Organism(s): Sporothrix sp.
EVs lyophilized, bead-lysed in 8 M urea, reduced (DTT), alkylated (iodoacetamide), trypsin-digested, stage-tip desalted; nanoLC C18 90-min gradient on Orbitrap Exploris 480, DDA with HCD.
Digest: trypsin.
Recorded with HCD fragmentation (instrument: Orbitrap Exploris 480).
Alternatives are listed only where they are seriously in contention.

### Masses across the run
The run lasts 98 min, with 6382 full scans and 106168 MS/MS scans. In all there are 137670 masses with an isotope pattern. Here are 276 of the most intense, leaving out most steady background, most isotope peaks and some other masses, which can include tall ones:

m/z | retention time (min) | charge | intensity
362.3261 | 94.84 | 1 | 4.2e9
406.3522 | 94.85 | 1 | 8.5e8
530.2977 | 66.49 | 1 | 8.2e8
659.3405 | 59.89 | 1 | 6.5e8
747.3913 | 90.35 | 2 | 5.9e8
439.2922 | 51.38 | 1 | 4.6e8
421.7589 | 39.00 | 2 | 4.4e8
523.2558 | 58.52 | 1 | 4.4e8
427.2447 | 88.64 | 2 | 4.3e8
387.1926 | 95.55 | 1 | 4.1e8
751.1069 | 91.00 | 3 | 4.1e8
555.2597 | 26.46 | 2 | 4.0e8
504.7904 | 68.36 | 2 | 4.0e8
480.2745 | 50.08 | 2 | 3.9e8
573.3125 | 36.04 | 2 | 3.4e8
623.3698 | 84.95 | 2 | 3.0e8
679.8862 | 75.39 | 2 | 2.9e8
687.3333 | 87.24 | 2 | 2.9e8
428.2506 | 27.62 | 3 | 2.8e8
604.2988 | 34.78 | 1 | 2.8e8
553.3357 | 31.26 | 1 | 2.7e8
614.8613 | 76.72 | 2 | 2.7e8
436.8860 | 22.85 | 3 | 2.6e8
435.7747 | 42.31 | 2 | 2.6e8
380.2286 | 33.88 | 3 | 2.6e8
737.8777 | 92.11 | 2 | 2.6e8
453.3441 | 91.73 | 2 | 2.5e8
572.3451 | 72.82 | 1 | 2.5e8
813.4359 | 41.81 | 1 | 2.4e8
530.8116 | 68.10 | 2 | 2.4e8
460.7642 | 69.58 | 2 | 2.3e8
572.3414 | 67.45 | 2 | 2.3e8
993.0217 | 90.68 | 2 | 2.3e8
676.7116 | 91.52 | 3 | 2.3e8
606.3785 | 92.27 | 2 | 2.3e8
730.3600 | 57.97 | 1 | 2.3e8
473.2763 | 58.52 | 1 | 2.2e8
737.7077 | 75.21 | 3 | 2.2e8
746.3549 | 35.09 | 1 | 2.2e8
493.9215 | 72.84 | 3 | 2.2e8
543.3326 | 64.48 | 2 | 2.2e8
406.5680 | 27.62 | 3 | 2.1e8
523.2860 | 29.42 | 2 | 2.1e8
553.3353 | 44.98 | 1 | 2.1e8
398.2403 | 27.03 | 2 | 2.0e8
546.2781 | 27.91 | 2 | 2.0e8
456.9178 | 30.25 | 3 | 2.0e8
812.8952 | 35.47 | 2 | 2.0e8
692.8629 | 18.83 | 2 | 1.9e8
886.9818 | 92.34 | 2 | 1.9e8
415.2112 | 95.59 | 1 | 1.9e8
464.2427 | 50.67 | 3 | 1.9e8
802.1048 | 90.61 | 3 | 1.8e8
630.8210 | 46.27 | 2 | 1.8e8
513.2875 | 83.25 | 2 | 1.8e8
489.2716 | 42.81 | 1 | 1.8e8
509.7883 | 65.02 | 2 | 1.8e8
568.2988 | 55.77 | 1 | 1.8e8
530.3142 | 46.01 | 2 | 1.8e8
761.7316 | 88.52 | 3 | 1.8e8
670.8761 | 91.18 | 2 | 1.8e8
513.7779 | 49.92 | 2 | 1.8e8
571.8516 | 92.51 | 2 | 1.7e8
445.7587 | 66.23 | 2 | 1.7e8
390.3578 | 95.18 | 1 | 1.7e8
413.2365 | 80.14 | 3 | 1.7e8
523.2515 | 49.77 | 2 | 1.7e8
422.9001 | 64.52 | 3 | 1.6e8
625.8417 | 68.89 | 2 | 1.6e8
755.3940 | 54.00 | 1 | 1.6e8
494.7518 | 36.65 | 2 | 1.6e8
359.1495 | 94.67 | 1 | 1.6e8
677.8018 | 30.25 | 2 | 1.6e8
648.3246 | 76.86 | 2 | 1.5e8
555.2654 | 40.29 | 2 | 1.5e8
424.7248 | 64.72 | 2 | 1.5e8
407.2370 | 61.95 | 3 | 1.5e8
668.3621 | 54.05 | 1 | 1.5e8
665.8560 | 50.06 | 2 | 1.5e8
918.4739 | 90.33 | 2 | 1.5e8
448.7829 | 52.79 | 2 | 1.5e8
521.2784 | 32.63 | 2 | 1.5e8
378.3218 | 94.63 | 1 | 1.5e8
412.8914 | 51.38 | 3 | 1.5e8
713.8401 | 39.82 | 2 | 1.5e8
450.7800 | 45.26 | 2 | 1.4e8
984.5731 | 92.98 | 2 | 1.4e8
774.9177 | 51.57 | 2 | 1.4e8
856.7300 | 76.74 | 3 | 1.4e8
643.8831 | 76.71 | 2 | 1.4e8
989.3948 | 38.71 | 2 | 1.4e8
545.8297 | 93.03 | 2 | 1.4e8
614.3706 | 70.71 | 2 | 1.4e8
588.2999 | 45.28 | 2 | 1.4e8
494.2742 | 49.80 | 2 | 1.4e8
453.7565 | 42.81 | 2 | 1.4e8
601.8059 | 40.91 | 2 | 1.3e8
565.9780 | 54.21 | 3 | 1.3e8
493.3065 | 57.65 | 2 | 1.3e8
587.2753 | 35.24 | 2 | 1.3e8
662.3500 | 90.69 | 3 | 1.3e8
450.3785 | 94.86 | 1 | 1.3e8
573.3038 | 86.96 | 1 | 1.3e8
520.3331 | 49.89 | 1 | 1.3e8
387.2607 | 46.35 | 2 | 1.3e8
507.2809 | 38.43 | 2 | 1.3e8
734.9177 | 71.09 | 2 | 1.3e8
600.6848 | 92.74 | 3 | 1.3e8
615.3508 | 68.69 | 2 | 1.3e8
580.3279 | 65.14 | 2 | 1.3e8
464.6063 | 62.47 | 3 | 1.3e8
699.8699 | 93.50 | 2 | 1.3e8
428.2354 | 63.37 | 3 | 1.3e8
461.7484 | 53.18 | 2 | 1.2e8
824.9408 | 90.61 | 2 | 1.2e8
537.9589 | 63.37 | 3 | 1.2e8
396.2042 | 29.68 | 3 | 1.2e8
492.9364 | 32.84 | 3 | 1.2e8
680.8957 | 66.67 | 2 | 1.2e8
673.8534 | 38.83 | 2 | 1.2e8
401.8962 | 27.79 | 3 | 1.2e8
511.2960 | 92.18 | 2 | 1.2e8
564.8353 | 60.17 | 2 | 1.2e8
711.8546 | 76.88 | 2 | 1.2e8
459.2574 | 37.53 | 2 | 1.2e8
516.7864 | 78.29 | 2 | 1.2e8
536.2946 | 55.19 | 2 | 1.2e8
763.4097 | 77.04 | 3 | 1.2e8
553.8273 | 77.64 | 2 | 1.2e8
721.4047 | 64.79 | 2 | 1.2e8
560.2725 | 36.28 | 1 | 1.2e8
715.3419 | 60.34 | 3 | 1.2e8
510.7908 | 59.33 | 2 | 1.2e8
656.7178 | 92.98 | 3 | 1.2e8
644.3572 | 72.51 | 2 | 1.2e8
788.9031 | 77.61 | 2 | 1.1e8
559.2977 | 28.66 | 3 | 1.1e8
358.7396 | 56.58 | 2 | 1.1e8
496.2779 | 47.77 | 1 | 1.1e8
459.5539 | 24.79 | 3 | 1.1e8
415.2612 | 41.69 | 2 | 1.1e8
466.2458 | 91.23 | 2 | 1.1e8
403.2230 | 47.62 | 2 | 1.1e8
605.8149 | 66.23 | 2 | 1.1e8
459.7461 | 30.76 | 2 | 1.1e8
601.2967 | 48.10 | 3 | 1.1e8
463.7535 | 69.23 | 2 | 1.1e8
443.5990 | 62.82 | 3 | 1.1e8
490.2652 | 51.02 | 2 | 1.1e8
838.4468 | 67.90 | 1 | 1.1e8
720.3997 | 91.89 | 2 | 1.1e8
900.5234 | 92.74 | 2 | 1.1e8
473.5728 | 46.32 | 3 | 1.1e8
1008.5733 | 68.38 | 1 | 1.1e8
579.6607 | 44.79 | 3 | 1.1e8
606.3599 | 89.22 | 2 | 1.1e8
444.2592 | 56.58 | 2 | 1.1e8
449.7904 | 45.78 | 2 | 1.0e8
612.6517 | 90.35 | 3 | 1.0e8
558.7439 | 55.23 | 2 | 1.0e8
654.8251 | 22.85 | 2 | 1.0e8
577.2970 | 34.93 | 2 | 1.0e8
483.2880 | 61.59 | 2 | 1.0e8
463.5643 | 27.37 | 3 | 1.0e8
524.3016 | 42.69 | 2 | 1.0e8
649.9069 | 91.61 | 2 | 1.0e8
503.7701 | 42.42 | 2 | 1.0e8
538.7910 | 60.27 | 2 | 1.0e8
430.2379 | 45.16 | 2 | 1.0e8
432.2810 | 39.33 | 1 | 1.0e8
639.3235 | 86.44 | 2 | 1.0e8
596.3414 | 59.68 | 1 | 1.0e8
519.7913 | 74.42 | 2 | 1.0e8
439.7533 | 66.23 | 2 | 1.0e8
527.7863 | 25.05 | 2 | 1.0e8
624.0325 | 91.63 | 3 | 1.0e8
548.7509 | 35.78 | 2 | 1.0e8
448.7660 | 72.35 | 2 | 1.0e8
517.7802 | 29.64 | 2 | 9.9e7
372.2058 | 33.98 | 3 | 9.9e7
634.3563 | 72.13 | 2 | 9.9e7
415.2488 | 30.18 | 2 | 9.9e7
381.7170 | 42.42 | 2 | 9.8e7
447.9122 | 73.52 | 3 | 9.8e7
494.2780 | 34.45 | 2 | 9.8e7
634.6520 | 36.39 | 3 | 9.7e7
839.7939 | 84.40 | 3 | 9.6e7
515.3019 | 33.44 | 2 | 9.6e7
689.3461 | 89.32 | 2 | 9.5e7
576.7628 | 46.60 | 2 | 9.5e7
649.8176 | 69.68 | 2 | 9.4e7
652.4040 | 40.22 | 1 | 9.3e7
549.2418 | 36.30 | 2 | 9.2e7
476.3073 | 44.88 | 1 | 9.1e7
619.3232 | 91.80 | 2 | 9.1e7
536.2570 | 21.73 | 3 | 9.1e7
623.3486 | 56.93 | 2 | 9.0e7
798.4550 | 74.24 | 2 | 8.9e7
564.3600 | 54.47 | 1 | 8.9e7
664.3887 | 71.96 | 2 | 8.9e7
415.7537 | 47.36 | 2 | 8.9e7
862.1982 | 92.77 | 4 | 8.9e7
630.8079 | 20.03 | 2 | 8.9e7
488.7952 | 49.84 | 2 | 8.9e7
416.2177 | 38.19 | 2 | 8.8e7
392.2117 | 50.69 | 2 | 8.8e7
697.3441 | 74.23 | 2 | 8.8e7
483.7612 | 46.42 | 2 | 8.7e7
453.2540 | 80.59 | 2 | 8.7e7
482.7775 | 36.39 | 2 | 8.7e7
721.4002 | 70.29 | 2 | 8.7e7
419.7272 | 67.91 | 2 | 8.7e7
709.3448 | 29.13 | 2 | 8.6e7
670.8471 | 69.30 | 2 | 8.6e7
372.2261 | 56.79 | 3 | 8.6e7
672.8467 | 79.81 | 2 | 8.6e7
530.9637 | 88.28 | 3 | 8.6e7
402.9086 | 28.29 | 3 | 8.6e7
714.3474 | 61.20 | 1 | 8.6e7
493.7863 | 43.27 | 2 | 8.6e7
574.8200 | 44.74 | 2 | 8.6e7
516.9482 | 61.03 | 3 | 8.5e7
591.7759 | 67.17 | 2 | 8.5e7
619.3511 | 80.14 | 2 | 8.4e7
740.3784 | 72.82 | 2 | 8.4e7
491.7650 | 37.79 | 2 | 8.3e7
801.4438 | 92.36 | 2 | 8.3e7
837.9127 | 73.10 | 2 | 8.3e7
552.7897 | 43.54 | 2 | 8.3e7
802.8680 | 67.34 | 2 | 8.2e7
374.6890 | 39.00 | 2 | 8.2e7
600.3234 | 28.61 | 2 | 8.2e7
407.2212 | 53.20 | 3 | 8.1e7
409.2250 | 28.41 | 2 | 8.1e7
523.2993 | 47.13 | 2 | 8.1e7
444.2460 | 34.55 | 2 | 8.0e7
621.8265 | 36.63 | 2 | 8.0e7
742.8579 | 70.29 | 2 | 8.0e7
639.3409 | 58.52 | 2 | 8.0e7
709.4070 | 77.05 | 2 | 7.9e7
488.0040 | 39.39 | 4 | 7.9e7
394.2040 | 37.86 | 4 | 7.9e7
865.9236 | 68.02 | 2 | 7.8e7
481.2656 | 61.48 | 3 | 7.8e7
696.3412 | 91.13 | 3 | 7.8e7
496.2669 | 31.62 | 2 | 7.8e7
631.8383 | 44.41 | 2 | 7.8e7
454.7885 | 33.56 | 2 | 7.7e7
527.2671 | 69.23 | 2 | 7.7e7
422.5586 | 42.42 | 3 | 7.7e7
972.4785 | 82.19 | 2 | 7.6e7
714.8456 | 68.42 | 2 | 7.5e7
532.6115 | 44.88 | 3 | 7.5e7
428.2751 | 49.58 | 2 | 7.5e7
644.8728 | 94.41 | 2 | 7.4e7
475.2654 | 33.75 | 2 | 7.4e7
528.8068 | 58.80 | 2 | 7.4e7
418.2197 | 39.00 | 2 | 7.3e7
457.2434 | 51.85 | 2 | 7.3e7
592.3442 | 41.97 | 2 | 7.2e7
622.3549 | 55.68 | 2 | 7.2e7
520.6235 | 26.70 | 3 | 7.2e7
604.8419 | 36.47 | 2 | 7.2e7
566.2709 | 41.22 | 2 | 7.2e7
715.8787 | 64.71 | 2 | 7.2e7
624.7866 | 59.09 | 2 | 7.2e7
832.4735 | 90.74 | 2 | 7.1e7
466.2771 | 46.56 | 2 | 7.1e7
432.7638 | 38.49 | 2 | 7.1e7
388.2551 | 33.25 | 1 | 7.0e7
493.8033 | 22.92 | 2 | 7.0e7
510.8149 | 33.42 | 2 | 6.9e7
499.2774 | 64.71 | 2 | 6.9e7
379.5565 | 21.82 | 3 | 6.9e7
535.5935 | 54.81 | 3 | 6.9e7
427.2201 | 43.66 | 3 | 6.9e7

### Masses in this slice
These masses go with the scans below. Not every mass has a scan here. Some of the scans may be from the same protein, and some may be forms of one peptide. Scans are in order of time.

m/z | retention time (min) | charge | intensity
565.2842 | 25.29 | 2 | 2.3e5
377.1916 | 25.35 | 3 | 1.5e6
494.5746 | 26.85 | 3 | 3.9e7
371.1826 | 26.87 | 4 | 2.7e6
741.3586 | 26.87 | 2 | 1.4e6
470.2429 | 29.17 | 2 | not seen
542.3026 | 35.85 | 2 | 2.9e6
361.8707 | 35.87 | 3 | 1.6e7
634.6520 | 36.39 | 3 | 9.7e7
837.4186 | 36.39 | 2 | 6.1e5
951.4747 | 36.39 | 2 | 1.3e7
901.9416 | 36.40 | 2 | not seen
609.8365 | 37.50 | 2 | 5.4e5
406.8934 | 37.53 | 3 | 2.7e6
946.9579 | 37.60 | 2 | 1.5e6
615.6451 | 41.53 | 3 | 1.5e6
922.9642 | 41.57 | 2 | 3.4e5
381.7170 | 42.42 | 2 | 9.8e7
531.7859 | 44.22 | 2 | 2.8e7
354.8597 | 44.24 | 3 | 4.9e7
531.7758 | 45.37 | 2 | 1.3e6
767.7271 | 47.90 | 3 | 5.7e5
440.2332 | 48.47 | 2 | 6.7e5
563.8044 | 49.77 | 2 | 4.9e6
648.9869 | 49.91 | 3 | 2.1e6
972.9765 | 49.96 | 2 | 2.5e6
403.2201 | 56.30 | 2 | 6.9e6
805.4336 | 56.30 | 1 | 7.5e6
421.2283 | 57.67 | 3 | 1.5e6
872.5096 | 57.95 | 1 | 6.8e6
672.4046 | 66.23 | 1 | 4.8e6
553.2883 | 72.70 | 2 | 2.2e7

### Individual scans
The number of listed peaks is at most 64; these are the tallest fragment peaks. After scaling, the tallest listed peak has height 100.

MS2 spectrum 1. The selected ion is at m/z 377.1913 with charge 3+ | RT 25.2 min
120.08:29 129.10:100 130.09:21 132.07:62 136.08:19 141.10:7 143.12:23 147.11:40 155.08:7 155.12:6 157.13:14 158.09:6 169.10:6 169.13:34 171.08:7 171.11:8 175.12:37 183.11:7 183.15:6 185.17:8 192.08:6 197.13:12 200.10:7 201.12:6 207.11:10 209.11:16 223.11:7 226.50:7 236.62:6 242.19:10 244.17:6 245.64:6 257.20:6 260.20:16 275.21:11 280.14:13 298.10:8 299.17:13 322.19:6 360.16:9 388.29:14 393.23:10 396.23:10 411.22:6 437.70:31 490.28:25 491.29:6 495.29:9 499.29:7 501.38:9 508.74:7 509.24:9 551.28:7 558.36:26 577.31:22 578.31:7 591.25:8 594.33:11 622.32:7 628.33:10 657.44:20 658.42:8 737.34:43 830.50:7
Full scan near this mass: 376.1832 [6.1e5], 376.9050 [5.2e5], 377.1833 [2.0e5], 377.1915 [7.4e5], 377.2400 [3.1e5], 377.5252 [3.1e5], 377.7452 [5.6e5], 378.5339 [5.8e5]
Identified fragments: y1 +R 175.12, y2 +F 322.19, y4 +PA 490.28, y4++ 245.64, y5 +S 577.31, y7++ +HC(cam) 437.70, y9++ +AA 508.74, b4 393.23, b7 +C(cam)SP 737.34, y1-NH3 158.09, a2 157.13, internal AAH 280.14, Imm-F 120.08
Likeliest peptide: LAAHC(cam)SPAFR (prob. 0.99)
Source protein: 40S ribosomal protein S11-B (RPS11B, A0ABP0BQK3, Sporothrix eucalyptigena)

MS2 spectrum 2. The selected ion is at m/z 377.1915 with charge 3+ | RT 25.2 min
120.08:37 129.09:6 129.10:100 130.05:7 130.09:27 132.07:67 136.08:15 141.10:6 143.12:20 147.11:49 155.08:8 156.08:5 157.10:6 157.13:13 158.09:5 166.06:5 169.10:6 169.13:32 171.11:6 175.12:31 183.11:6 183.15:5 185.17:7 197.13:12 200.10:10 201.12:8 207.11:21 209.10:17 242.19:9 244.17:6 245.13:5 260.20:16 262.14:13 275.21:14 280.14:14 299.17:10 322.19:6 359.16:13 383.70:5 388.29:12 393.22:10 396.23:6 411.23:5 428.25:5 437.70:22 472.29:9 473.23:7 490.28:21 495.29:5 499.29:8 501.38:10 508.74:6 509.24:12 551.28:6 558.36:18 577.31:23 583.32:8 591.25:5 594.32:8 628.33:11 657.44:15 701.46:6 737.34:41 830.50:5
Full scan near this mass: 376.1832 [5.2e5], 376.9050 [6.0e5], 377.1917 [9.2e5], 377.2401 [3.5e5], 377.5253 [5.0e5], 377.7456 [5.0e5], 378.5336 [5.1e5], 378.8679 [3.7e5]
The same precursor as scan 1 and at about the same time. Recurring here: scan 1's b4, b7, y1, y2, y4, y5, y7++ and y9++.
Identified fragments: y1 +R 175.12, y2 +F 322.19, y4 +PA 490.28, y5 +S 577.31, y7++ +HC(cam) 437.70, y8++ +A 473.23, y9++ +A 508.74, b4 393.22, b7 +C(cam)SP 737.34, y1-NH3 158.09, a2 157.13, internal AAH 280.14, Imm-F 120.08
Likeliest peptide: LAAHC(cam)SPAFR (prob. 0.99)
Source protein: 40S ribosomal protein S11-B (RPS11B, A0ABP0BQK3, Sporothrix eucalyptigena)

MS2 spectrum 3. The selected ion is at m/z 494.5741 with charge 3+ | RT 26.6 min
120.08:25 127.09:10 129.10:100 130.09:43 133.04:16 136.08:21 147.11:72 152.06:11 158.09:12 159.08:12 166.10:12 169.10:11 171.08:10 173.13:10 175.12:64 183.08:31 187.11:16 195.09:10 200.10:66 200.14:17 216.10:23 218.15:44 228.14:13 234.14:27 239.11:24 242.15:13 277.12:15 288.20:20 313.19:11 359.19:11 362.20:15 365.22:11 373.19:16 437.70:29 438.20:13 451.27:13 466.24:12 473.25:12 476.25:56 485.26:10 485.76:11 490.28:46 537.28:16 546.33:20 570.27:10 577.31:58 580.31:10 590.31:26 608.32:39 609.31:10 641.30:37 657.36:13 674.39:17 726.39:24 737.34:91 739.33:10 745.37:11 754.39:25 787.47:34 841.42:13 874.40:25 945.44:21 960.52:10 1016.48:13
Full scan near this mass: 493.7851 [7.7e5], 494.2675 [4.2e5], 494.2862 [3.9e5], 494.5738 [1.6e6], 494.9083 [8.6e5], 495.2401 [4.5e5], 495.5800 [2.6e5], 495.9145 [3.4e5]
Compared with scan 2, the neutral mass is about 352.15 Da heavier. Recurring here: scan 2's y1, y4, y5 and y7++. Moved by the same mass: that scan's b4 to 745.37 (b7 here).
Identified fragments: y1 +R 175.12, y4 +PAF 490.28, y5 +S 577.31, y6 +C(cam) 737.34, y7 +H 874.40, y7++ 437.70, y8 +A 945.44, y9 +A 1016.48, b2 +HT 239.11, b4 +NL 466.24, b5 +A 537.28, b6 +A 608.32, b7 +H 745.37, b7++ 373.19, y1-NH3 158.09, y4-NH3 473.25, b6-H2O 590.31, Imm-F 120.08, Imm-C(cam) 133.04
Likeliest peptide: HTNLAAHC(cam)SPAFR (prob. 0.99)
Source protein: 40S ribosomal protein S11-B (RPS11B, A0ABP0BQK3, Sporothrix eucalyptigena)

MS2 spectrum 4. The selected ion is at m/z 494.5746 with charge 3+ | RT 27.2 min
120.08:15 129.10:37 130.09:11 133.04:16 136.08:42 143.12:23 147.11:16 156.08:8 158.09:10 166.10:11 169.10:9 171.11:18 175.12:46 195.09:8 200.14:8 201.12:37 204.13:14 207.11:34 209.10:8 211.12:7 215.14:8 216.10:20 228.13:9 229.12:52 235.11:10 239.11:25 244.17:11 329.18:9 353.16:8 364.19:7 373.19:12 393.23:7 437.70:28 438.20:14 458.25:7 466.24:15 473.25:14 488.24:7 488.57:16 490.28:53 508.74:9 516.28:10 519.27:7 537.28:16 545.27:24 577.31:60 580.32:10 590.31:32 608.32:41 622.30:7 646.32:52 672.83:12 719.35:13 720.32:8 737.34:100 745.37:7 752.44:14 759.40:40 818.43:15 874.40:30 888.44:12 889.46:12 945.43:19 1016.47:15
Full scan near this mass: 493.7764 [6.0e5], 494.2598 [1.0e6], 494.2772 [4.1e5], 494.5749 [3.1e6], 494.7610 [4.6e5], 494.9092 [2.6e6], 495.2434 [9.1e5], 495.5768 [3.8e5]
The same precursor as scan 3. Shared peaks include that scan's y1, y4, y5, y6, y7, y7++, y8 and y9.
Identified fragments: y1 +R 175.12, y3 +AF 393.23, y4 +P 490.28, y5 +S 577.31, y6 +C(cam) 737.34, y7 +H 874.40, y7++ 437.70, y8 +A 945.43, y9 +A 1016.47, y9++ 508.74, y11++ +NL 622.30, y12++ +T 672.83, b2 +HT 239.11, b3 +N 353.16, b4 +L 466.24, b5 +A 537.28, b6 +A 608.32, b7 +H 745.37, b7++ 373.19, y1-NH3 158.09, y4-NH3 473.25, y6-NH3 720.32, b5-H2O 519.27, b6-H2O 590.31, b7-H2O++ 364.19, a2 211.12, a6 580.32, parent-H2O+++ 488.57, internal PA 169.10, internal NL-CO 200.14, internal AH 209.10, internal TN 216.10, internal NL 228.13, internal TNL 329.18, Imm-F 120.08, Imm-C(cam) 133.04
Likeliest peptide: HTNLAAHC(cam)SPAFR (prob. 0.99)
Source protein: 40S ribosomal protein S11-B (RPS11B, A0ABP0BQK3, Sporothrix eucalyptigena)

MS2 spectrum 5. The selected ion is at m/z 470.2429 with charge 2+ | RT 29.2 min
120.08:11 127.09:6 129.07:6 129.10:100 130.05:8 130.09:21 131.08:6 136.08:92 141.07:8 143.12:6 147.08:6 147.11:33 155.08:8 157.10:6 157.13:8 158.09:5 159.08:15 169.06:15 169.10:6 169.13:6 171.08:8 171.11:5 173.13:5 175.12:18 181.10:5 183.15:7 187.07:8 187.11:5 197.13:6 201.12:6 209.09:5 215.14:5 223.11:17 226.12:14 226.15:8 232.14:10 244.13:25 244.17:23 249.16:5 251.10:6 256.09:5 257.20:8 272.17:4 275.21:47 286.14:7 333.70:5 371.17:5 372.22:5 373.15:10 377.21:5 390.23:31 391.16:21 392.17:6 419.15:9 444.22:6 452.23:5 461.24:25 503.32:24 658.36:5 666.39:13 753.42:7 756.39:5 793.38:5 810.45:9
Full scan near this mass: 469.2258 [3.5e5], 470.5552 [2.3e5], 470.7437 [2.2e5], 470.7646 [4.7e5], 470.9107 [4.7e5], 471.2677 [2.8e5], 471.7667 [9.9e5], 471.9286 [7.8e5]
Identified fragments: y1 +K 147.11, y2 +K 275.21, y3 +D 390.23, y4 +I 503.32, y5 +Y 666.39, y5++ 333.70, y6 +S 753.42, y6++ 377.21, y7 +G 810.45, b2 +EG 187.07, b7 793.38, y1-H2O 129.10, y1-NH3 130.09, y2-H2O 257.20, y3-H2O 372.22, b2-H2O 169.06, b3-H2O 256.09, b4-H2O 419.15, a2 159.08, parent-H2O++ 461.24, internal SY-CO 223.11, internal DK 244.13, internal SY 251.10, Imm-Y 136.08
Likeliest peptide: EGSYIDKK (prob. 0.99)
Source protein: 40S ribosomal protein S11-B (RPS11B, A0ABP0BQK3, Sporothrix eucalyptigena)

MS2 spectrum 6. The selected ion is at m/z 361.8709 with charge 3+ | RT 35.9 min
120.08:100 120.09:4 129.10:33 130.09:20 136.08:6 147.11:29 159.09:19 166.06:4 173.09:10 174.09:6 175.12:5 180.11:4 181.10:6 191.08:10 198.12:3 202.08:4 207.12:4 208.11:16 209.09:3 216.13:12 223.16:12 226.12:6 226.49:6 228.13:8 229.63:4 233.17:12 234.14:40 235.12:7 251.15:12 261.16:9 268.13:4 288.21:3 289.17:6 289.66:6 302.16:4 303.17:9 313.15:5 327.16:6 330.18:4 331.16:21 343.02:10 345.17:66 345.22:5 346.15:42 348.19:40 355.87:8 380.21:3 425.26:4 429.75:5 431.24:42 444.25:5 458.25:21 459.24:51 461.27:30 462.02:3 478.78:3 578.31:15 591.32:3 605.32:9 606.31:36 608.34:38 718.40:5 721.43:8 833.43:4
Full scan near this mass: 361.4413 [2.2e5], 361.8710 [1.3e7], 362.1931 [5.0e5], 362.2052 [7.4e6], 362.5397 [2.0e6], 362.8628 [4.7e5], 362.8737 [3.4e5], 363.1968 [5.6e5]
Identified fragments: y1 +K 147.11, y2 +S 234.14, y3 +N 348.19, y4 +L 461.27, y5 +F 608.34, y6 +I 721.43, y7++ +H 429.75, b2 +QP 226.12, y1-H2O 129.10, y1-NH3 130.09, y2-H2O 216.13, y3-H2O 330.18, y3-NH3 331.16, y4-NH3 444.25, y5-NH3 591.32, b2-H2O 208.11, b2-NH3 209.09, b3-H2O 345.17, b3-NH3 346.15, b3-H2O++ 173.09, b4-H2O 458.25, b4-NH3 459.24, b4-H2O++ 229.63, b5-H2O 605.32, b5-NH3 606.31, b5-H2O++ 303.17, b6-H2O 718.40, b7-NH3 833.43, a2 198.12, parent-H2O+++ 355.87, internal NS-CO 174.09, internal NS 202.08, internal PH-CO 207.12, internal HI-CO 223.16, internal LN 228.13, internal IF-CO 233.17, internal PH 235.12, internal HI 251.15, internal IF 261.16, Imm-F 120.08
Likeliest peptide: QPHIFLNSK (prob. 0.99)
Source protein: 40S ribosomal protein S11-B (RPS11B, A0ABP0BQK3, Sporothrix eucalyptigena)

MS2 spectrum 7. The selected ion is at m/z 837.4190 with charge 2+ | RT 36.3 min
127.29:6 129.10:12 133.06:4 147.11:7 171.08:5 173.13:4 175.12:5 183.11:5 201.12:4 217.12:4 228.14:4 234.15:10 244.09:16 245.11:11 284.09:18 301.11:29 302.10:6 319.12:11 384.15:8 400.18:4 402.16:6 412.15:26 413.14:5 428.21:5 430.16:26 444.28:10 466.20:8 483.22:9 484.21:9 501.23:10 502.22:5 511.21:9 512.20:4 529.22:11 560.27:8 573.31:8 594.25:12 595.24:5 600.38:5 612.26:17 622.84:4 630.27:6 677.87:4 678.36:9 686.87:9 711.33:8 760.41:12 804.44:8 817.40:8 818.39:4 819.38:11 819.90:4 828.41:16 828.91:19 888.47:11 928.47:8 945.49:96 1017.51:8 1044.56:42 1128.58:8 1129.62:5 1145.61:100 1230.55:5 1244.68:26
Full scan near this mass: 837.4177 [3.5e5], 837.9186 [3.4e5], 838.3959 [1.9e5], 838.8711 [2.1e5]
Identified fragments: y1 +K 147.11, y2 +S 234.15, y4 +PL 444.28, y5 +R 600.38, y6 +C(cam) 760.41, y7 +Q 888.47, y8 +G 945.49, y9 +V 1044.56, y10 +T 1145.61, y10++ 573.31, y11 +V 1244.68, y11++ 622.84, y12++ +Q 686.87, b3 +EGD 302.10, b4 +Q 430.16, b5 +V 529.22, b6 +T 630.27, b11 1230.55, y1-H2O 129.10, y2-NH3 217.12, y8-NH3 928.47, y10-NH3 1128.58, y12-H2O++ 677.87, y12-NH3++ 678.36, b3-H2O 284.09, b4-H2O 412.15, b5-H2O 511.21, b5-NH3 512.20, b6-H2O 612.26, b7-H2O 711.33, a4 402.16, parent-H2O++ 828.41, internal VT-CO 173.13, internal VT-H2O 183.11, internal VT 201.12, internal QV 228.14, internal DQ 244.09, internal GDQ 301.11, internal GDQV 400.18, internal GQC(cam)R 502.22, parent-H2O++ M+1 828.91
Likeliest peptide: EGDQVTVGQC(cam)RPLSK (prob. 0.99)
Source protein: 40S ribosomal protein S11-B (RPS11B, A0ABP0BQK3, Sporothrix eucalyptigena)

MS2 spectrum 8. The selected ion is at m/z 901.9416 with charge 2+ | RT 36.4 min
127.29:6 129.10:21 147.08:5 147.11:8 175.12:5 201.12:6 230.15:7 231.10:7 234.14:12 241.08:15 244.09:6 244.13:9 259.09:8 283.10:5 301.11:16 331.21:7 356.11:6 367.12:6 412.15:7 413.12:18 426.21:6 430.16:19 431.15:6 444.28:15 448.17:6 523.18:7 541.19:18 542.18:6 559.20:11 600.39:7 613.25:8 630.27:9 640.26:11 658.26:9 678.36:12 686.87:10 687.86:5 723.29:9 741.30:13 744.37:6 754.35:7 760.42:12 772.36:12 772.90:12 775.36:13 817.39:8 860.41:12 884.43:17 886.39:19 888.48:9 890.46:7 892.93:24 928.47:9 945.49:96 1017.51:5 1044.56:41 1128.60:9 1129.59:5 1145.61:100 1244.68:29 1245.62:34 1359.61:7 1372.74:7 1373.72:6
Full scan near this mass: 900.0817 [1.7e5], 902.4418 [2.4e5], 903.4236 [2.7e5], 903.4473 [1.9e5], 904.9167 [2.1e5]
Against scan 7, this peptide measures about 129.05 Da heavier. Recurring here: that scan's y5, y6, y7, y8, y9, y10, y11 and y12++. Moved by the same mass: scan 7's b4 to 559.20 (b5 here), b11 to 1359.61 (b12 here).
Identified fragments: y1 +K 147.11, y2 +S 234.14, y4 +PL 444.28, y5 +R 600.39, y6 +C(cam) 760.42, y7 +Q 888.48, y8 +G 945.49, y9 +V 1044.56, y10 +T 1145.61, y11 +V 1244.68, y12 +Q 1372.74, y12++ 686.87, y14++ +GD 772.90, b2 +EE 259.09, b5 +GDQ 559.20, b12 1359.61, y1-H2O 129.10, y8-NH3 928.47, y10-NH3 1128.60, y12-NH3++ 678.36, b2-H2O 241.08, b5-H2O 541.19, b5-NH3 542.18, b6-H2O 640.26, b7-H2O 741.30, a2 231.10, parent-H2O++ 892.93, internal VT 201.12, internal DQ 244.09, internal GDQ 301.11, internal EGDQ 430.16
Likeliest peptide: EEGDQVTVGQC(cam)RPLSK (prob. 0.99)
Source protein: 40S ribosomal protein S11-B (RPS11B, A0ABP0BQK3, Sporothrix eucalyptigena)

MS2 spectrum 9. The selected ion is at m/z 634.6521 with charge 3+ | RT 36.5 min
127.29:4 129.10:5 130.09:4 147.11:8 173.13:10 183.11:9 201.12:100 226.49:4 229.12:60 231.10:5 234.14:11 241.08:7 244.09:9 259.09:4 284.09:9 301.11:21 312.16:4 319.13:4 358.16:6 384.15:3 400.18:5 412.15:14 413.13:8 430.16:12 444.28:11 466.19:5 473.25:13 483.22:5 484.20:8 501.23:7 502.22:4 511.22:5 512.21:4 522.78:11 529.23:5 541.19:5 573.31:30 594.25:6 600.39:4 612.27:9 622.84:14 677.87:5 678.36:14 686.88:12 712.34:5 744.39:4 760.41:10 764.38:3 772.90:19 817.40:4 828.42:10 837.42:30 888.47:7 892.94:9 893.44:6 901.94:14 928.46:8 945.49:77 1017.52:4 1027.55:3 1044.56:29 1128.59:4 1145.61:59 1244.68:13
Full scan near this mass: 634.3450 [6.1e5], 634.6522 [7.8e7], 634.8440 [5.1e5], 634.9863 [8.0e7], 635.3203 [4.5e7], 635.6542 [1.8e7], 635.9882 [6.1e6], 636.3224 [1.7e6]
Against scan 8, this peptide measures about 99.07 Da heavier. Recurring here: that scan's y6, y7, y8, y9, y10, y11, y12++ and y14++. Moved by the same mass: that scan's b2 to 358.16 (b3 here).
Identified fragments: y1 +K 147.11, y2 +S 234.14, y4 +PL 444.28, y5 +R 600.39, y6 +C(cam) 760.41, y7 +Q 888.47, y8 +G 945.49, y8++ 473.25, y9 +V 1044.56, y9++ 522.78, y10 +T 1145.61, y10++ 573.31, y11 +V 1244.68, y11++ 622.84, y12++ +Q 686.88, y13++ +D 744.39, y14++ +G 772.90, y15++ +E 837.42, y16++ +E 901.94, b2 +VE 229.12, b3 +E 358.16, y1-H2O 129.10, y1-NH3 130.09, y8-NH3 928.46, y9-NH3 1027.55, y10-NH3 1128.59, y12-H2O++ 677.87, y12-NH3++ 678.36, y14-NH3++ 764.38, y15-H2O++ 828.42, a2 201.12, internal EE-CO 231.10, internal EE-H2O 241.08, internal DQ 244.09, internal EE 259.09, internal GDQ 301.11, internal GDQV 400.18, internal EGDQ 430.16, internal GQC(cam)R 502.22
Likeliest peptide: VEEGDQVTVGQC(cam)RPLSK (prob. 0.99)
Source protein: 40S ribosomal protein S11-B (RPS11B, A0ABP0BQK3, Sporothrix eucalyptigena)

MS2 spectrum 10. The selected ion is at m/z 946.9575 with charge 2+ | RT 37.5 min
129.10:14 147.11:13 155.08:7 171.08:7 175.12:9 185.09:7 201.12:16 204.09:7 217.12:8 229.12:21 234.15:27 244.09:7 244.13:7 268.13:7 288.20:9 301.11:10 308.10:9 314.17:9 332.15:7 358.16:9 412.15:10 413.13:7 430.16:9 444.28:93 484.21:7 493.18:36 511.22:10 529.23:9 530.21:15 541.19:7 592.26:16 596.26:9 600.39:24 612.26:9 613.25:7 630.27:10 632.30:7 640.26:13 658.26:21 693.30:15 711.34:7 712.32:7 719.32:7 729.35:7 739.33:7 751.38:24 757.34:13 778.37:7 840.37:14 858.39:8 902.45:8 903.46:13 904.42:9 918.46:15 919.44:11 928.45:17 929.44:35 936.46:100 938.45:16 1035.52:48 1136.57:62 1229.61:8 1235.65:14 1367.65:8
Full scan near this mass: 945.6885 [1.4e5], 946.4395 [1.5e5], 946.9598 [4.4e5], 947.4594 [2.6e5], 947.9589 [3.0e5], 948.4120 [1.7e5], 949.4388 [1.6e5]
Relative to scan 9, the neutral mass is about 9.03 Da lighter. Shared peaks include that scan's b2, b3, y1, y2, y4 and y5. Shifted by that mass: that scan's y6 to 751.38, y8 to 936.46, y9 to 1035.52, y10 to 1136.57, y11 to 1235.65.
Identified fragments: y1 +K 147.11, y2 +S 234.15, y4 +PL 444.28, y5 +R 600.39, y6 +C(triox) 751.38, y8 +GQ 936.46, y9 +V 1035.52, y10 +T 1136.57, y11 +V 1235.65, b2 +VE 229.12, b3 +E 358.16, b5 +GD 530.21, b6 +Q 658.26, b7 +V 757.34, b8 +T 858.39, y1-H2O 129.10, y2-NH3 217.12, y8-H2O 918.46, y8-NH3 919.44, b6-H2O 640.26, b7-H2O 739.33, b8-H2O 840.37, a2 201.12, a6 630.27, a7 729.35, parent-NH3++ 938.45, internal DQ 244.09, internal GDQ 301.11, internal C(triox)R 308.10, internal EGDQ 430.16, internal GQC(triox)R 493.18
Likeliest peptide: VEEGDQVTVGQC(triox)RPLSK (prob. 0.90)
Source protein: 40S ribosomal protein S11-B (RPS11B, A0ABP0BQK3, Sporothrix eucalyptigena)

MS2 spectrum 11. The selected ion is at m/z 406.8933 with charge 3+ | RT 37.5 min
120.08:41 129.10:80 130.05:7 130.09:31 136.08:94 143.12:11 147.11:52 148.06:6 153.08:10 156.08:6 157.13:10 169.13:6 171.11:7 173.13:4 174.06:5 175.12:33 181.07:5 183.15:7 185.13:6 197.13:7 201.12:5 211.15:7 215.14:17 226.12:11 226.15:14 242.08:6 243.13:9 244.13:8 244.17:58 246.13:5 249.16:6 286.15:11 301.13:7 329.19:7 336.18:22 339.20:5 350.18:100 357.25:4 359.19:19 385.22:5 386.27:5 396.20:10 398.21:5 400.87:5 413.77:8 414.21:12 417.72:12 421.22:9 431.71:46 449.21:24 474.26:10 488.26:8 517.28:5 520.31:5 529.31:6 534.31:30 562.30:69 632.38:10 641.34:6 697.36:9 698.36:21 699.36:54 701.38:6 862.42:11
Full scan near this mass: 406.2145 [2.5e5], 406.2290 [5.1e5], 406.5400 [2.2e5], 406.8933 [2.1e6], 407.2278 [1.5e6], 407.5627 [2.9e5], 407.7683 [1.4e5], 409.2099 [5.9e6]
Identified fragments: y1 +K 147.11, y2 +P 244.17, y3 +I 357.25, y4 +Y 520.31, y5++ +H 329.19, b2 +RE 286.15, b3 +Y 449.21, b4 +L 562.30, b5 +H 699.36, b5++ 350.18, b6 +Y 862.42, b6++ 431.71, b7++ +I 488.26, y1-H2O 129.10, y1-NH3 130.09, y2-H2O 226.15, a3 421.22, a4 534.31, internal IP-CO 183.15, internal IP 211.15, internal HY 301.13, internal YLH 414.21, Imm-Y 136.08
Likeliest peptide: REYLHYIPK (prob. 0.99)
Source protein: 40S ribosomal protein S11-B (RPS11B, A0ABP0BQK3, Sporothrix eucalyptigena)

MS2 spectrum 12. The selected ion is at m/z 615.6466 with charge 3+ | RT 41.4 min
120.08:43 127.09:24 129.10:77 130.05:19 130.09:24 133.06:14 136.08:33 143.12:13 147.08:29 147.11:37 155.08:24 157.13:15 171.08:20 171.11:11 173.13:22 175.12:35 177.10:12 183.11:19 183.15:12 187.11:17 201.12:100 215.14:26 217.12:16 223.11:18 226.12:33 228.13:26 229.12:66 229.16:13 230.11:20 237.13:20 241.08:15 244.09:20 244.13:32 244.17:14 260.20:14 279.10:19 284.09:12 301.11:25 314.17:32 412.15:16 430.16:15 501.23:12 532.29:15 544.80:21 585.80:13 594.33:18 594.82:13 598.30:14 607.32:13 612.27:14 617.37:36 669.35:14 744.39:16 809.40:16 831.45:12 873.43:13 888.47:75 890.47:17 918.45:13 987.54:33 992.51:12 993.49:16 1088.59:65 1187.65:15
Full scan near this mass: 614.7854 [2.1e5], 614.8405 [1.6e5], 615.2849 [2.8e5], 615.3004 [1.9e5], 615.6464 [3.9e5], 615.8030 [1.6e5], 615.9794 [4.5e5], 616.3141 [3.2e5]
Relative to scan 9, the neutral mass is about 57.02 Da lighter. The peaks in common include that scan's b2 and y1. Shifted by that mass, divided by the ion's charge: that scan's y7 to 831.45, y8 to 888.47, y9 to 987.54, y10 to 1088.59, y10++ to 544.80.
Identified fragments: y1 +K 147.11, y7 831.45, y8 +G 888.47, y9 +V 987.54, y10 +T 1088.59, y10++ 544.80, y11 +V 1187.65, y11++ 594.33, y14++ +GDQ 744.39, y16++ +EE 873.43, b2 +VE 229.12, y1-H2O 129.10, y1-NH3 130.09, y2-NH3 217.12, a2 201.12, internal GDQ 301.11, internal EGDQ 430.16
Likeliest peptide: VEEGDQVTVGQCRPLSK (prob. 0.98)
Source protein: 40S ribosomal protein S11-B (RPS11B, A0ABP0BQK3, Sporothrix eucalyptigena)

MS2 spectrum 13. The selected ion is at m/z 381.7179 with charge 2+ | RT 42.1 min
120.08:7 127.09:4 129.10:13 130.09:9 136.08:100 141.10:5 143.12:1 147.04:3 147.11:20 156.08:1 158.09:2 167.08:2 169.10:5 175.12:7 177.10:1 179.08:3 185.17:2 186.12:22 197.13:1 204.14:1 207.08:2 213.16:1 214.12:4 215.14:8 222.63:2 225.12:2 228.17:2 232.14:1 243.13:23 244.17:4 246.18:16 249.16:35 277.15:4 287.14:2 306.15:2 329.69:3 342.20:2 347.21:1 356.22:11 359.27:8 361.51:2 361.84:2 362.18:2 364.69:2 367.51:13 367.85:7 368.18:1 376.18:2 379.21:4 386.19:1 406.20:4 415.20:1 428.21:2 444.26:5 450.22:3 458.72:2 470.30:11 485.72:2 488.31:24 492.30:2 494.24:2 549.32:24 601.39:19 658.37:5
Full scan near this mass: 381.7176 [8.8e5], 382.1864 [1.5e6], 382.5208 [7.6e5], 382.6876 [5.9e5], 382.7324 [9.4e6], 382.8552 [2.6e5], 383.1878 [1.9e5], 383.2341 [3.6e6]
Identified fragments: y1 +R 175.12, y3 +GF 379.21, y4 +L 492.30, y5 +G 549.32, b2 +NV 214.12, y1-NH3 158.09, y3-NH3 362.18, a2 186.12, Imm-F 120.08
Likeliest peptide: NVGLGFR (prob. 0.65); else none of these (prob. 0.35)
Source protein: 40S ribosomal protein S11-B (RPS11B, A0ABP0BQK3, Sporothrix eucalyptigena), if the peptide is right

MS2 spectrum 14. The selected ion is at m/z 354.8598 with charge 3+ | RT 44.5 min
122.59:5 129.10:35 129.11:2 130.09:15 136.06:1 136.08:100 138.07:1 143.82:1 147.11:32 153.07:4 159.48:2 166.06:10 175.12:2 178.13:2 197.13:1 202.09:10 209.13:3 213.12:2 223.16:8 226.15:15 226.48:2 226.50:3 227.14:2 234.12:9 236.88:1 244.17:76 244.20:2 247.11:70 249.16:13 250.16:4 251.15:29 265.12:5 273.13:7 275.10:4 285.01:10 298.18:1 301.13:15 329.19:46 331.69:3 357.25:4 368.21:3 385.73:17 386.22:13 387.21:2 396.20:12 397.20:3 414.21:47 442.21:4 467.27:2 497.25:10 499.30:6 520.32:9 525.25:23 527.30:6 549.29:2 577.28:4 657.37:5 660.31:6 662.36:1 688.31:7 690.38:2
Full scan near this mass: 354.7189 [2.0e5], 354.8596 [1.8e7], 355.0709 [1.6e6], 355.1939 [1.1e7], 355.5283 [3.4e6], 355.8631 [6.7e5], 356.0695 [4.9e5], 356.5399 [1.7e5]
Relative to scan 11, this peptide measures about 156.10 Da lighter. Shared peaks include that scan's y1, y2, y3, y4 and y5++.
Identified fragments: y1 +K 147.11, y2 +P 244.17, y2++ 122.59, y3 +I 357.25, y4 +Y 520.32, y5 +H 657.37, y5++ 329.19, y6++ +L 385.73, y1-H2O 129.10, y1-NH3 130.09, y2-H2O 226.15, y2-NH3 227.14, b2-H2O 275.10, b4-H2O 525.25, b5-H2O 688.31, a2 265.12, internal LH-CO 223.16, internal LH 251.15, internal HY-CO 273.13, internal HY 301.13, internal YLH 414.21, internal LHYI 527.30, internal YLHY 577.28, Imm-Y 136.08
Likeliest peptide: EYLHYIPK (prob. 0.99)
Source protein: 40S ribosomal protein S11-B (RPS11B, A0ABP0BQK3, Sporothrix eucalyptigena)

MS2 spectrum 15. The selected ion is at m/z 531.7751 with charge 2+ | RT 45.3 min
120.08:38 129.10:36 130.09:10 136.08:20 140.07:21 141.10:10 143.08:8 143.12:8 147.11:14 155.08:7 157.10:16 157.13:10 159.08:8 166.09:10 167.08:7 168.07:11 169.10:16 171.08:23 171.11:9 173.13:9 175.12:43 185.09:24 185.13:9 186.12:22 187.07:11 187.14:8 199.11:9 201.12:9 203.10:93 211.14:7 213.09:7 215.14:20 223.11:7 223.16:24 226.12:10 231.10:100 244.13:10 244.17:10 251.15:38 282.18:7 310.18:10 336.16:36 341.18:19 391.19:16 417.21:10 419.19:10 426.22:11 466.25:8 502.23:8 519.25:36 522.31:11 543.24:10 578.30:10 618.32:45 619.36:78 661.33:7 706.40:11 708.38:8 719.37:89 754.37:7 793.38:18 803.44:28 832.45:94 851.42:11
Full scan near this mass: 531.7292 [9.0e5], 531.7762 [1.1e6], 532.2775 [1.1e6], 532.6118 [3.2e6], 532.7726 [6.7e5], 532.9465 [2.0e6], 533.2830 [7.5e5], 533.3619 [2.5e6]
Identified fragments: y1 +R 175.12, y3 +SE 391.19, y4 +Q 519.25, y5 +V 618.32, y6 +T 719.37, y7 +L 832.45, b2 +TE 231.10, y4-NH3 502.23, b2-H2O 213.09, a2 203.10
Likeliest peptide: TELTVQSER (prob. 0.99)
Source protein: 40S ribosomal protein S11-B (RPS11B, A0ABP0BQK3, Sporothrix eucalyptigena)

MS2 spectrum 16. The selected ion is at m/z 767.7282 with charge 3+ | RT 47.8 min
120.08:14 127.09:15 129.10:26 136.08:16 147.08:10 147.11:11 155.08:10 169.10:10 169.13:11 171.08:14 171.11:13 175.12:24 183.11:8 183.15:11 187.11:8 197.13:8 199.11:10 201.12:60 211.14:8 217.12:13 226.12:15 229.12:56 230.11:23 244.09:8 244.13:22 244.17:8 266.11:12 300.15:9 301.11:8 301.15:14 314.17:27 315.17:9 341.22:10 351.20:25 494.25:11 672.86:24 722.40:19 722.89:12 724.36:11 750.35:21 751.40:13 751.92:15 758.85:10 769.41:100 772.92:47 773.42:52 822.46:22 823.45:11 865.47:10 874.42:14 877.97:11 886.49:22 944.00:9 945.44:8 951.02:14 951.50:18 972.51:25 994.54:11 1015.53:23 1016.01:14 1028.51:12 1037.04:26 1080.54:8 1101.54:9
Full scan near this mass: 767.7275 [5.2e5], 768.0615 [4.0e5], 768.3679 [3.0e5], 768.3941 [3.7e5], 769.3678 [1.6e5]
Against scan 9, the neutral mass is about 399.23 Da heavier. The peaks in common include scan 9's b2. Shifted by that mass, divided by the ion's charge: that scan's y8++ to 672.86 (y11++ here), y9++ to 722.40 (y12++ here), y10++ to 772.92 (y13++ here), y11++ to 822.46 (y14++ here), y12++ to 886.49 (y15++ here).
Identified fragments: y1 +R 175.12, y11++ 672.86, y12++ +V 722.40, y13++ +T 772.92, y14++ +V 822.46, y15++ +Q 886.49, y16++ +D 944.00, y17++ +G 972.51, y18++ +E 1037.04, y19++ +E 1101.54, b2 +VE 229.12, y15-NH3++ 877.97, y18-NH3++ 1028.51, a2 201.12, internal GDQ 301.11, y13++ M+1 773.42
Likeliest peptide: VEEGDQVTVGQC(cam)RPLSK(carb)TVR (prob. 0.70); else none of these (prob. 0.30)
Source protein: 40S ribosomal protein S11-B (RPS11B, A0ABP0BQK3, Sporothrix eucalyptigena), if the peptide is right

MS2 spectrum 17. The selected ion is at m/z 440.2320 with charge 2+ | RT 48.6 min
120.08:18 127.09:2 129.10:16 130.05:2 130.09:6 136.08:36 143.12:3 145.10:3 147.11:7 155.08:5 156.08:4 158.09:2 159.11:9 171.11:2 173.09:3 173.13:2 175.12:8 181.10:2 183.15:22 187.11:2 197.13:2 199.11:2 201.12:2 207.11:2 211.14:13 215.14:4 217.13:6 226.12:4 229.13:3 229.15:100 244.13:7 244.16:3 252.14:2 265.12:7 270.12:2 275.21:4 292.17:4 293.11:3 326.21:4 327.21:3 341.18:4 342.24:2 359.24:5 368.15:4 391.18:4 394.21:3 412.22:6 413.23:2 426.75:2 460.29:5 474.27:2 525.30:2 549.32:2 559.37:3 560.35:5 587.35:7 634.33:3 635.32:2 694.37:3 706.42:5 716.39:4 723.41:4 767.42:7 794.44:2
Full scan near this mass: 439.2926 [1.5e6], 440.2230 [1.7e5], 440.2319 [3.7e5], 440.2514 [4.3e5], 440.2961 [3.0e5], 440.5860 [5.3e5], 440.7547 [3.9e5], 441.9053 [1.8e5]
Identified fragments: y1 +R 175.12, y3 +IA 359.24, y4 +D 474.27, y5 +L 587.35, y6 +E 716.39, b2 +YE 293.11, y1-NH3 158.09, y2-NH3 229.13, a2 265.12, Imm-Y 136.08
Likeliest peptide: YELDIAR (prob. 0.99)
Source protein: Trehalase (NTH1_2, A0ABP0BQ87, Sporothrix eucalyptigena)

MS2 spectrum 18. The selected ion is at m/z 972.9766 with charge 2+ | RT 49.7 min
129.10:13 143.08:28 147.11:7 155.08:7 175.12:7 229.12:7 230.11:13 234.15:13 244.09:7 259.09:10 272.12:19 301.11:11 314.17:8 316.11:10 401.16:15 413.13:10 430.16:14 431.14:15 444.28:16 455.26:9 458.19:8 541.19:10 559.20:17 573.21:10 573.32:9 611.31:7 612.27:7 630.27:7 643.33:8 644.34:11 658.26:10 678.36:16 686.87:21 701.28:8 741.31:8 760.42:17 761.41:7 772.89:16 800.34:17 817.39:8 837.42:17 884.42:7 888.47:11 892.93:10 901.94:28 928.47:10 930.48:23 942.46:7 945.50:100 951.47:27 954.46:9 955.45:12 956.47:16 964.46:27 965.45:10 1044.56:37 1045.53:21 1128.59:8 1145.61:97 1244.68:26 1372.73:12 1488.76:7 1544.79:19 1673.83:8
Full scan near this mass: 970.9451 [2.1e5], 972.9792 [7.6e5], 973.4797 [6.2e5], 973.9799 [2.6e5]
Relative to scan 9, the neutral mass is about 43.00 Da heavier. Recurring here: that scan's y9, y10, y10++, y11, y12++, y14++, y15++ and y16++. Shifted by that mass: that scan's b2 to 272.12, b3 to 401.16.
Identified fragments: y1 +K 147.11, y2 +S 234.15, y4 +PL 444.28, y6 +C(cam)R 760.42, y7 +Q 888.47, y8 +G 945.50, y9 +V 1044.56, y10 +T 1145.61, y10++ 573.32, y11 +V 1244.68, y12 +Q 1372.73, y12++ 686.87, y14 +GD 1544.79, y14++ 772.89, y15 +E 1673.83, y15++ 837.42, y16++ +E 901.94, b1 +(carb)-V 143.08, b2 +E 272.12, b3 +E 401.16, b4 +G 458.19, b5 +D 573.21, b6 +Q 701.28, b7 +V 800.34, y1-H2O 129.10, y8-NH3 928.47, y10-NH3 1128.59, y12-NH3++ 678.36, y16-H2O++ 892.93, parent-NH3++ 964.46, internal DQ 244.09, internal EE 259.09, internal GDQ 301.11, internal EEG 316.11, internal EGDQ 430.16, internal EEGD 431.14
Likeliest peptide: (carb)-VEEGDQVTVGQC(cam)RPLSK (prob. 0.85); else none of these (prob. 0.15)
Source protein: 40S ribosomal protein S11-B (RPS11B, A0ABP0BQK3, Sporothrix eucalyptigena)

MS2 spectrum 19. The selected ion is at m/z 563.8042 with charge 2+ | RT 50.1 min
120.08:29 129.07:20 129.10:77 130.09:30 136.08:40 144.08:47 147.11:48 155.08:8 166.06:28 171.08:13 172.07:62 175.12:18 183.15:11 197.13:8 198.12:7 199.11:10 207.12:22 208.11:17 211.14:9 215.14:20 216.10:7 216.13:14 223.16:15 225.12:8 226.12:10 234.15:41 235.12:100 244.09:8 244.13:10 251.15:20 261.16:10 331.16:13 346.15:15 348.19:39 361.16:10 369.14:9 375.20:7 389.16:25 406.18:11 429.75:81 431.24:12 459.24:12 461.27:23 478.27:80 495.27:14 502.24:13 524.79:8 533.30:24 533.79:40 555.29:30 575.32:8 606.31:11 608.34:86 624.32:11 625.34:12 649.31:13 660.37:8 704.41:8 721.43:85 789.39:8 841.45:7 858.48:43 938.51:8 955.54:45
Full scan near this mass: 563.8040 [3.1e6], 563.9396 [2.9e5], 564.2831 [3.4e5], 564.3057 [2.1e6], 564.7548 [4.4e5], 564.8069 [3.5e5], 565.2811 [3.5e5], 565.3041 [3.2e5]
Relative to scan 6, the neutral mass is about 43.00 Da heavier. Recurring here: scan 6's y1, y2, y3, y4, y5, y6 and y7++.
Identified fragments: y1 +K 147.11, y2 +S 234.15, y3 +N 348.19, y4 +L 461.27, y5 +F 608.34, y6 +I 721.43, y7 +H 858.48, y7++ 429.75, y8 +P 955.54, y8++ 478.27, b1 +(carb)-Q 172.07, b3 +PH 406.18, y1-H2O 129.10, y1-NH3 130.09, y2-H2O 216.13, y3-NH3 331.16, y8-NH3 938.51, b3-NH3 389.16, b4-NH3 502.24, b5-NH3 649.31, a1 144.08, parent-NH3++ 555.29, internal PH-CO 207.12, internal HI-CO 223.16, internal PH 235.12, internal HI 251.15, internal IF 261.16, internal FLN 375.20, internal PHIF 495.27, Imm-F 120.08
Likeliest peptide: (carb)-QPHIFLNSK (prob. 0.85); else none of these (prob. 0.15)
Source protein: 40S ribosomal protein S11-B (RPS11B, A0ABP0BQK3, Sporothrix eucalyptigena)

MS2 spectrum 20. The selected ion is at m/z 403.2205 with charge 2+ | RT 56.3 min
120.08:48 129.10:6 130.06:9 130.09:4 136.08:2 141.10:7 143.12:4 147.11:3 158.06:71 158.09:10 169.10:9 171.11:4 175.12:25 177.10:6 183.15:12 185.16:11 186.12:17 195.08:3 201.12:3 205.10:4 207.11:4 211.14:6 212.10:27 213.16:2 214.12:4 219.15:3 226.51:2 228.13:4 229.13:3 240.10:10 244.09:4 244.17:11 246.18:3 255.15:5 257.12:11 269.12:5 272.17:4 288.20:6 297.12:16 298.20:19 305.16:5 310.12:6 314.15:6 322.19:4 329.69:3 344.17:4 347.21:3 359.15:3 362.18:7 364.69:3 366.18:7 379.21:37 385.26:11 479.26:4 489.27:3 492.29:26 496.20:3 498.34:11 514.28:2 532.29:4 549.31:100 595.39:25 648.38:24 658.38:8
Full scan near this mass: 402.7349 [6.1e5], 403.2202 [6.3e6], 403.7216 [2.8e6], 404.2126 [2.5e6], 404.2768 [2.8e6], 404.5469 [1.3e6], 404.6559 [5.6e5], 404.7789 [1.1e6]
Identified fragments: y1 +R 175.12, y2 +F 322.19, y3 +G 379.21, y4 +L 492.29, y5 +G 549.31, y6 +V 648.38, b1 +(carb)-N 158.06, b2 +V 257.12, b3 +G 314.15, y1-NH3 158.09, y2-NH3 305.16, y3-NH3 362.18, y5-NH3 532.29, b2-NH3 240.10, b3-NH3 297.12, a1 130.06, a2 229.13, internal GL-CO 143.12, internal GL 171.11, internal GF-CO 177.10, internal GF 205.10, internal GLG 228.13, Imm-F 120.08
Likeliest peptide: (carb)-NVGLGFR (prob. 0.85); else none of these (prob. 0.15)
Source protein: 40S ribosomal protein S11-B (RPS11B, A0ABP0BQK3, Sporothrix eucalyptigena)

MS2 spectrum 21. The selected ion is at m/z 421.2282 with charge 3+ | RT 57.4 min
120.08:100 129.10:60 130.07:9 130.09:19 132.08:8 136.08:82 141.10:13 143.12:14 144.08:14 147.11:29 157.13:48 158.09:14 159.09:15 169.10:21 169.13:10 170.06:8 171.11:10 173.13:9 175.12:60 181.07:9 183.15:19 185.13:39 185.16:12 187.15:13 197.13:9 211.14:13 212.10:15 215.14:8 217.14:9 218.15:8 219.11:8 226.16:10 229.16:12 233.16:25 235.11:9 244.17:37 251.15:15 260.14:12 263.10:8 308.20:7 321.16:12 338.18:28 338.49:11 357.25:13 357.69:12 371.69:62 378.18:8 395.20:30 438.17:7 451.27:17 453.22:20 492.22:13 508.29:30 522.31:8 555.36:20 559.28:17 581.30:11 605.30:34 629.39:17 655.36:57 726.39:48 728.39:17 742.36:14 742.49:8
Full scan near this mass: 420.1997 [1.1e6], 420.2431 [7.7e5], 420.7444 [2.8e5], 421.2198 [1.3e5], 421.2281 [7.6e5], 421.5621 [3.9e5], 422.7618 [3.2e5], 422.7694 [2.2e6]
Identified fragments: y1 +K 147.11, y2 +P 244.17, y3 +I 357.25, b3 +(carb)-REY 492.22, b4 +L 605.30, b5 +H 742.36, b5++ 371.69, b6++ +Y 453.22, y1-H2O 129.10, y1-NH3 130.09, y2-H2O 226.16, Imm-Y 136.08
Likeliest peptide: (carb)-REYLHYIPK (prob. 0.35); else none of these (prob. 0.65)
Source protein: 40S ribosomal protein S11-B (RPS11B, A0ABP0BQK3, Sporothrix eucalyptigena), if the peptide is right

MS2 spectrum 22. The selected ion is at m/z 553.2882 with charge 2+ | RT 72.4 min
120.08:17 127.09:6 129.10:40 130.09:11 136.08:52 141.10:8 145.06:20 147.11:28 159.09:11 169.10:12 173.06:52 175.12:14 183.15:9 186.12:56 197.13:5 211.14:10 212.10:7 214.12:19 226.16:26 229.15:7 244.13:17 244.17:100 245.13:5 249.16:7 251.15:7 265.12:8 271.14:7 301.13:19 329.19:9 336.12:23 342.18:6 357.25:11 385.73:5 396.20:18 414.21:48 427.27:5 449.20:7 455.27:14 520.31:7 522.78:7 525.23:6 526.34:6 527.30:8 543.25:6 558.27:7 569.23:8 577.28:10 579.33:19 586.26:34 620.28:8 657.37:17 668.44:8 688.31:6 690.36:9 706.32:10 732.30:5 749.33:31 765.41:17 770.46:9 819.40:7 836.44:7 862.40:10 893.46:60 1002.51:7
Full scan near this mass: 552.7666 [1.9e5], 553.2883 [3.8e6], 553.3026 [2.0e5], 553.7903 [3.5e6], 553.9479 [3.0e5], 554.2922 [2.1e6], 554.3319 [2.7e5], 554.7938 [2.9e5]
Relative to scan 14, the neutral mass is about 43.00 Da heavier. Shared peaks include scan 14's y1, y2, y3, y4, y5, y5++ and y6++.
Identified fragments: y1 +K 147.11, y2 +P 244.17, y3 +I 357.25, y4 +Y 520.31, y5 +H 657.37, y5++ 329.19, y6 +L 770.46, y6++ 385.73, b1 +(carb)-E 173.06, b2 +Y 336.12, b3 +L 449.20, b4 +H 586.26, b5 +Y 749.33, b6 +I 862.40, y1-H2O 129.10, y1-NH3 130.09, y2-H2O 226.16, a1 145.06, a4 558.27, internal IP-CO 183.15, internal IP 211.14, internal LH 251.15, internal HY 301.13, internal YLH 414.21, internal LHYI 527.30, internal YLHY 577.28, Imm-Y 136.08
Likeliest peptide: (carb)-EYLHYIPK (prob. 0.90)
Source protein: 40S ribosomal protein S11-B (RPS11B, A0ABP0BQK3, Sporothrix eucalyptigena)

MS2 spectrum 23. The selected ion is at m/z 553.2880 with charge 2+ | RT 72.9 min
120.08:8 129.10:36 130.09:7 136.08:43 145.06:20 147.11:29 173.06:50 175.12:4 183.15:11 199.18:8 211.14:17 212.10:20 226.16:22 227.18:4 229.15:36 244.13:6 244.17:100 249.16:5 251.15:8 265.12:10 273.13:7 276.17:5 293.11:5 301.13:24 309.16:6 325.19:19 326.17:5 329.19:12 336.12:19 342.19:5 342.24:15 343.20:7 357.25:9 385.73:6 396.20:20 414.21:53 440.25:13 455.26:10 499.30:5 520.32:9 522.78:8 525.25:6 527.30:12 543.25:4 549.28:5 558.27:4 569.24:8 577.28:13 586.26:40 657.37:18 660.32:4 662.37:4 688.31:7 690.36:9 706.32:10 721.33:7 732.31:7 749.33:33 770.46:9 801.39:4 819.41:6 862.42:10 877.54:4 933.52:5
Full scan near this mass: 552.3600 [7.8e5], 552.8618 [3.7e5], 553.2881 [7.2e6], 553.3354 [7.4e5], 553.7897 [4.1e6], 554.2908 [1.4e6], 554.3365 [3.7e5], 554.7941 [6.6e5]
The same precursor as scan 22. Shared peaks include that scan's y1, y2, y3, y4, y5, y5++, y6 and y6++.
Identified fragments: y1 +K 147.11, y2 +P 244.17, y3 +I 357.25, y4 +Y 520.32, y5 +H 657.37, y5++ 329.19, y6 +L 770.46, y6++ 385.73, y7 +Y 933.52, b1 +(carb)-E 173.06, b2 +Y 336.12, b4 +LH 586.26, b5 +Y 749.33, b6 +I 862.42, y1-H2O 129.10, y1-NH3 130.09, y2-H2O 226.16, a1 145.06, a4 558.27, a5 721.33, internal IP-CO 183.15, internal IP 211.14, internal LH 251.15, internal HY-CO 273.13, internal HY 301.13, internal YLH 414.21, internal LHYI 527.30, internal YLHY 577.28, Imm-Y 136.08
Likeliest peptide: (carb)-EYLHYIPK (prob. 0.90)
Source protein: 40S ribosomal protein S11-B (RPS11B, A0ABP0BQK3, Sporothrix eucalyptigena)

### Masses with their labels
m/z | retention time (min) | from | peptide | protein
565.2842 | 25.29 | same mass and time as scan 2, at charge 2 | LAAHC(cam)SPAFR | RPS11B
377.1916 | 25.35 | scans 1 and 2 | LAAHC(cam)SPAFR | RPS11B
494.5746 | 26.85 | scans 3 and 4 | HTNLAAHC(cam)SPAFR | RPS11B
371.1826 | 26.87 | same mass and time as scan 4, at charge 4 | HTNLAAHC(cam)SPAFR | RPS11B
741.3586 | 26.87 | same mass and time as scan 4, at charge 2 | HTNLAAHC(cam)SPAFR | RPS11B
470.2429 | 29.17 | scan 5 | EGSYIDKK | RPS11B
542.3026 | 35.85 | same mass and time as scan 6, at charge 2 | QPHIFLNSK | RPS11B
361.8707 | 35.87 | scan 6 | QPHIFLNSK | RPS11B
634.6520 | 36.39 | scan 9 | VEEGDQVTVGQC(cam)RPLSK | RPS11B
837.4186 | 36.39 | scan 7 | EGDQVTVGQC(cam)RPLSK | RPS11B
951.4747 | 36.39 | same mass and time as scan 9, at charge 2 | VEEGDQVTVGQC(cam)RPLSK | RPS11B
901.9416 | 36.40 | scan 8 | EEGDQVTVGQC(cam)RPLSK | RPS11B
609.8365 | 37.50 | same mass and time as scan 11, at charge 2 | REYLHYIPK | RPS11B
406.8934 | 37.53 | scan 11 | REYLHYIPK | RPS11B
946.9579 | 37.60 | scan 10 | VEEGDQVTVGQC(triox)RPLSK | RPS11B
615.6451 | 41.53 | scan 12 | VEEGDQVTVGQCRPLSK | RPS11B
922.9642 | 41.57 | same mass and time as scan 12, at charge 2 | VEEGDQVTVGQCRPLSK | RPS11B
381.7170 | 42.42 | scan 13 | NVGLGFR (uncertain) | RPS11B, if the peptide is right
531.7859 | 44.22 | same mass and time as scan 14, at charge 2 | EYLHYIPK | RPS11B
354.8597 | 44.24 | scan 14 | EYLHYIPK | RPS11B
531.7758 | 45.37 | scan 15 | TELTVQSER | RPS11B
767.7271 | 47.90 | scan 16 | VEEGDQVTVGQC(cam)RPLSK(carb)TVR (uncertain) | RPS11B, if the peptide is right
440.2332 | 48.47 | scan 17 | YELDIAR | Trehalase (A0ABP0BQ87)
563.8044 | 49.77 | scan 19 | (carb)-QPHIFLNSK | RPS11B
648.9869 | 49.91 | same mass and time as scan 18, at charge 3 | (carb)-VEEGDQVTVGQC(cam)RPLSK | RPS11B
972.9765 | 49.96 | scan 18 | (carb)-VEEGDQVTVGQC(cam)RPLSK | RPS11B
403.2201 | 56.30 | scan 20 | (carb)-NVGLGFR | RPS11B
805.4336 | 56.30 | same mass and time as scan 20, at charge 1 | (carb)-NVGLGFR | RPS11B
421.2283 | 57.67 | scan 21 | (carb)-REYLHYIPK (only a guess) | RPS11B, if the peptide is right
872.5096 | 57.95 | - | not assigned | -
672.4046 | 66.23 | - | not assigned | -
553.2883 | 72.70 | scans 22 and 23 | (carb)-EYLHYIPK | RPS11B

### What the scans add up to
- Scans 1, 2, 3, 4, 5, 6, 7, 8, 9, 10, 11, 12, 14, 15, 18, 19, 20, 22 and 23: 11 peptides of 40S ribosomal protein S11-B (RPS11B, A0ABP0BQK3, Sporothrix eucalyptigena). These scans cover residues 3-11, 16-24, 42-48, 55-62, 93-101 and 109-138 of its 161 residues. Scans 13, 16 and 21 may belong here too.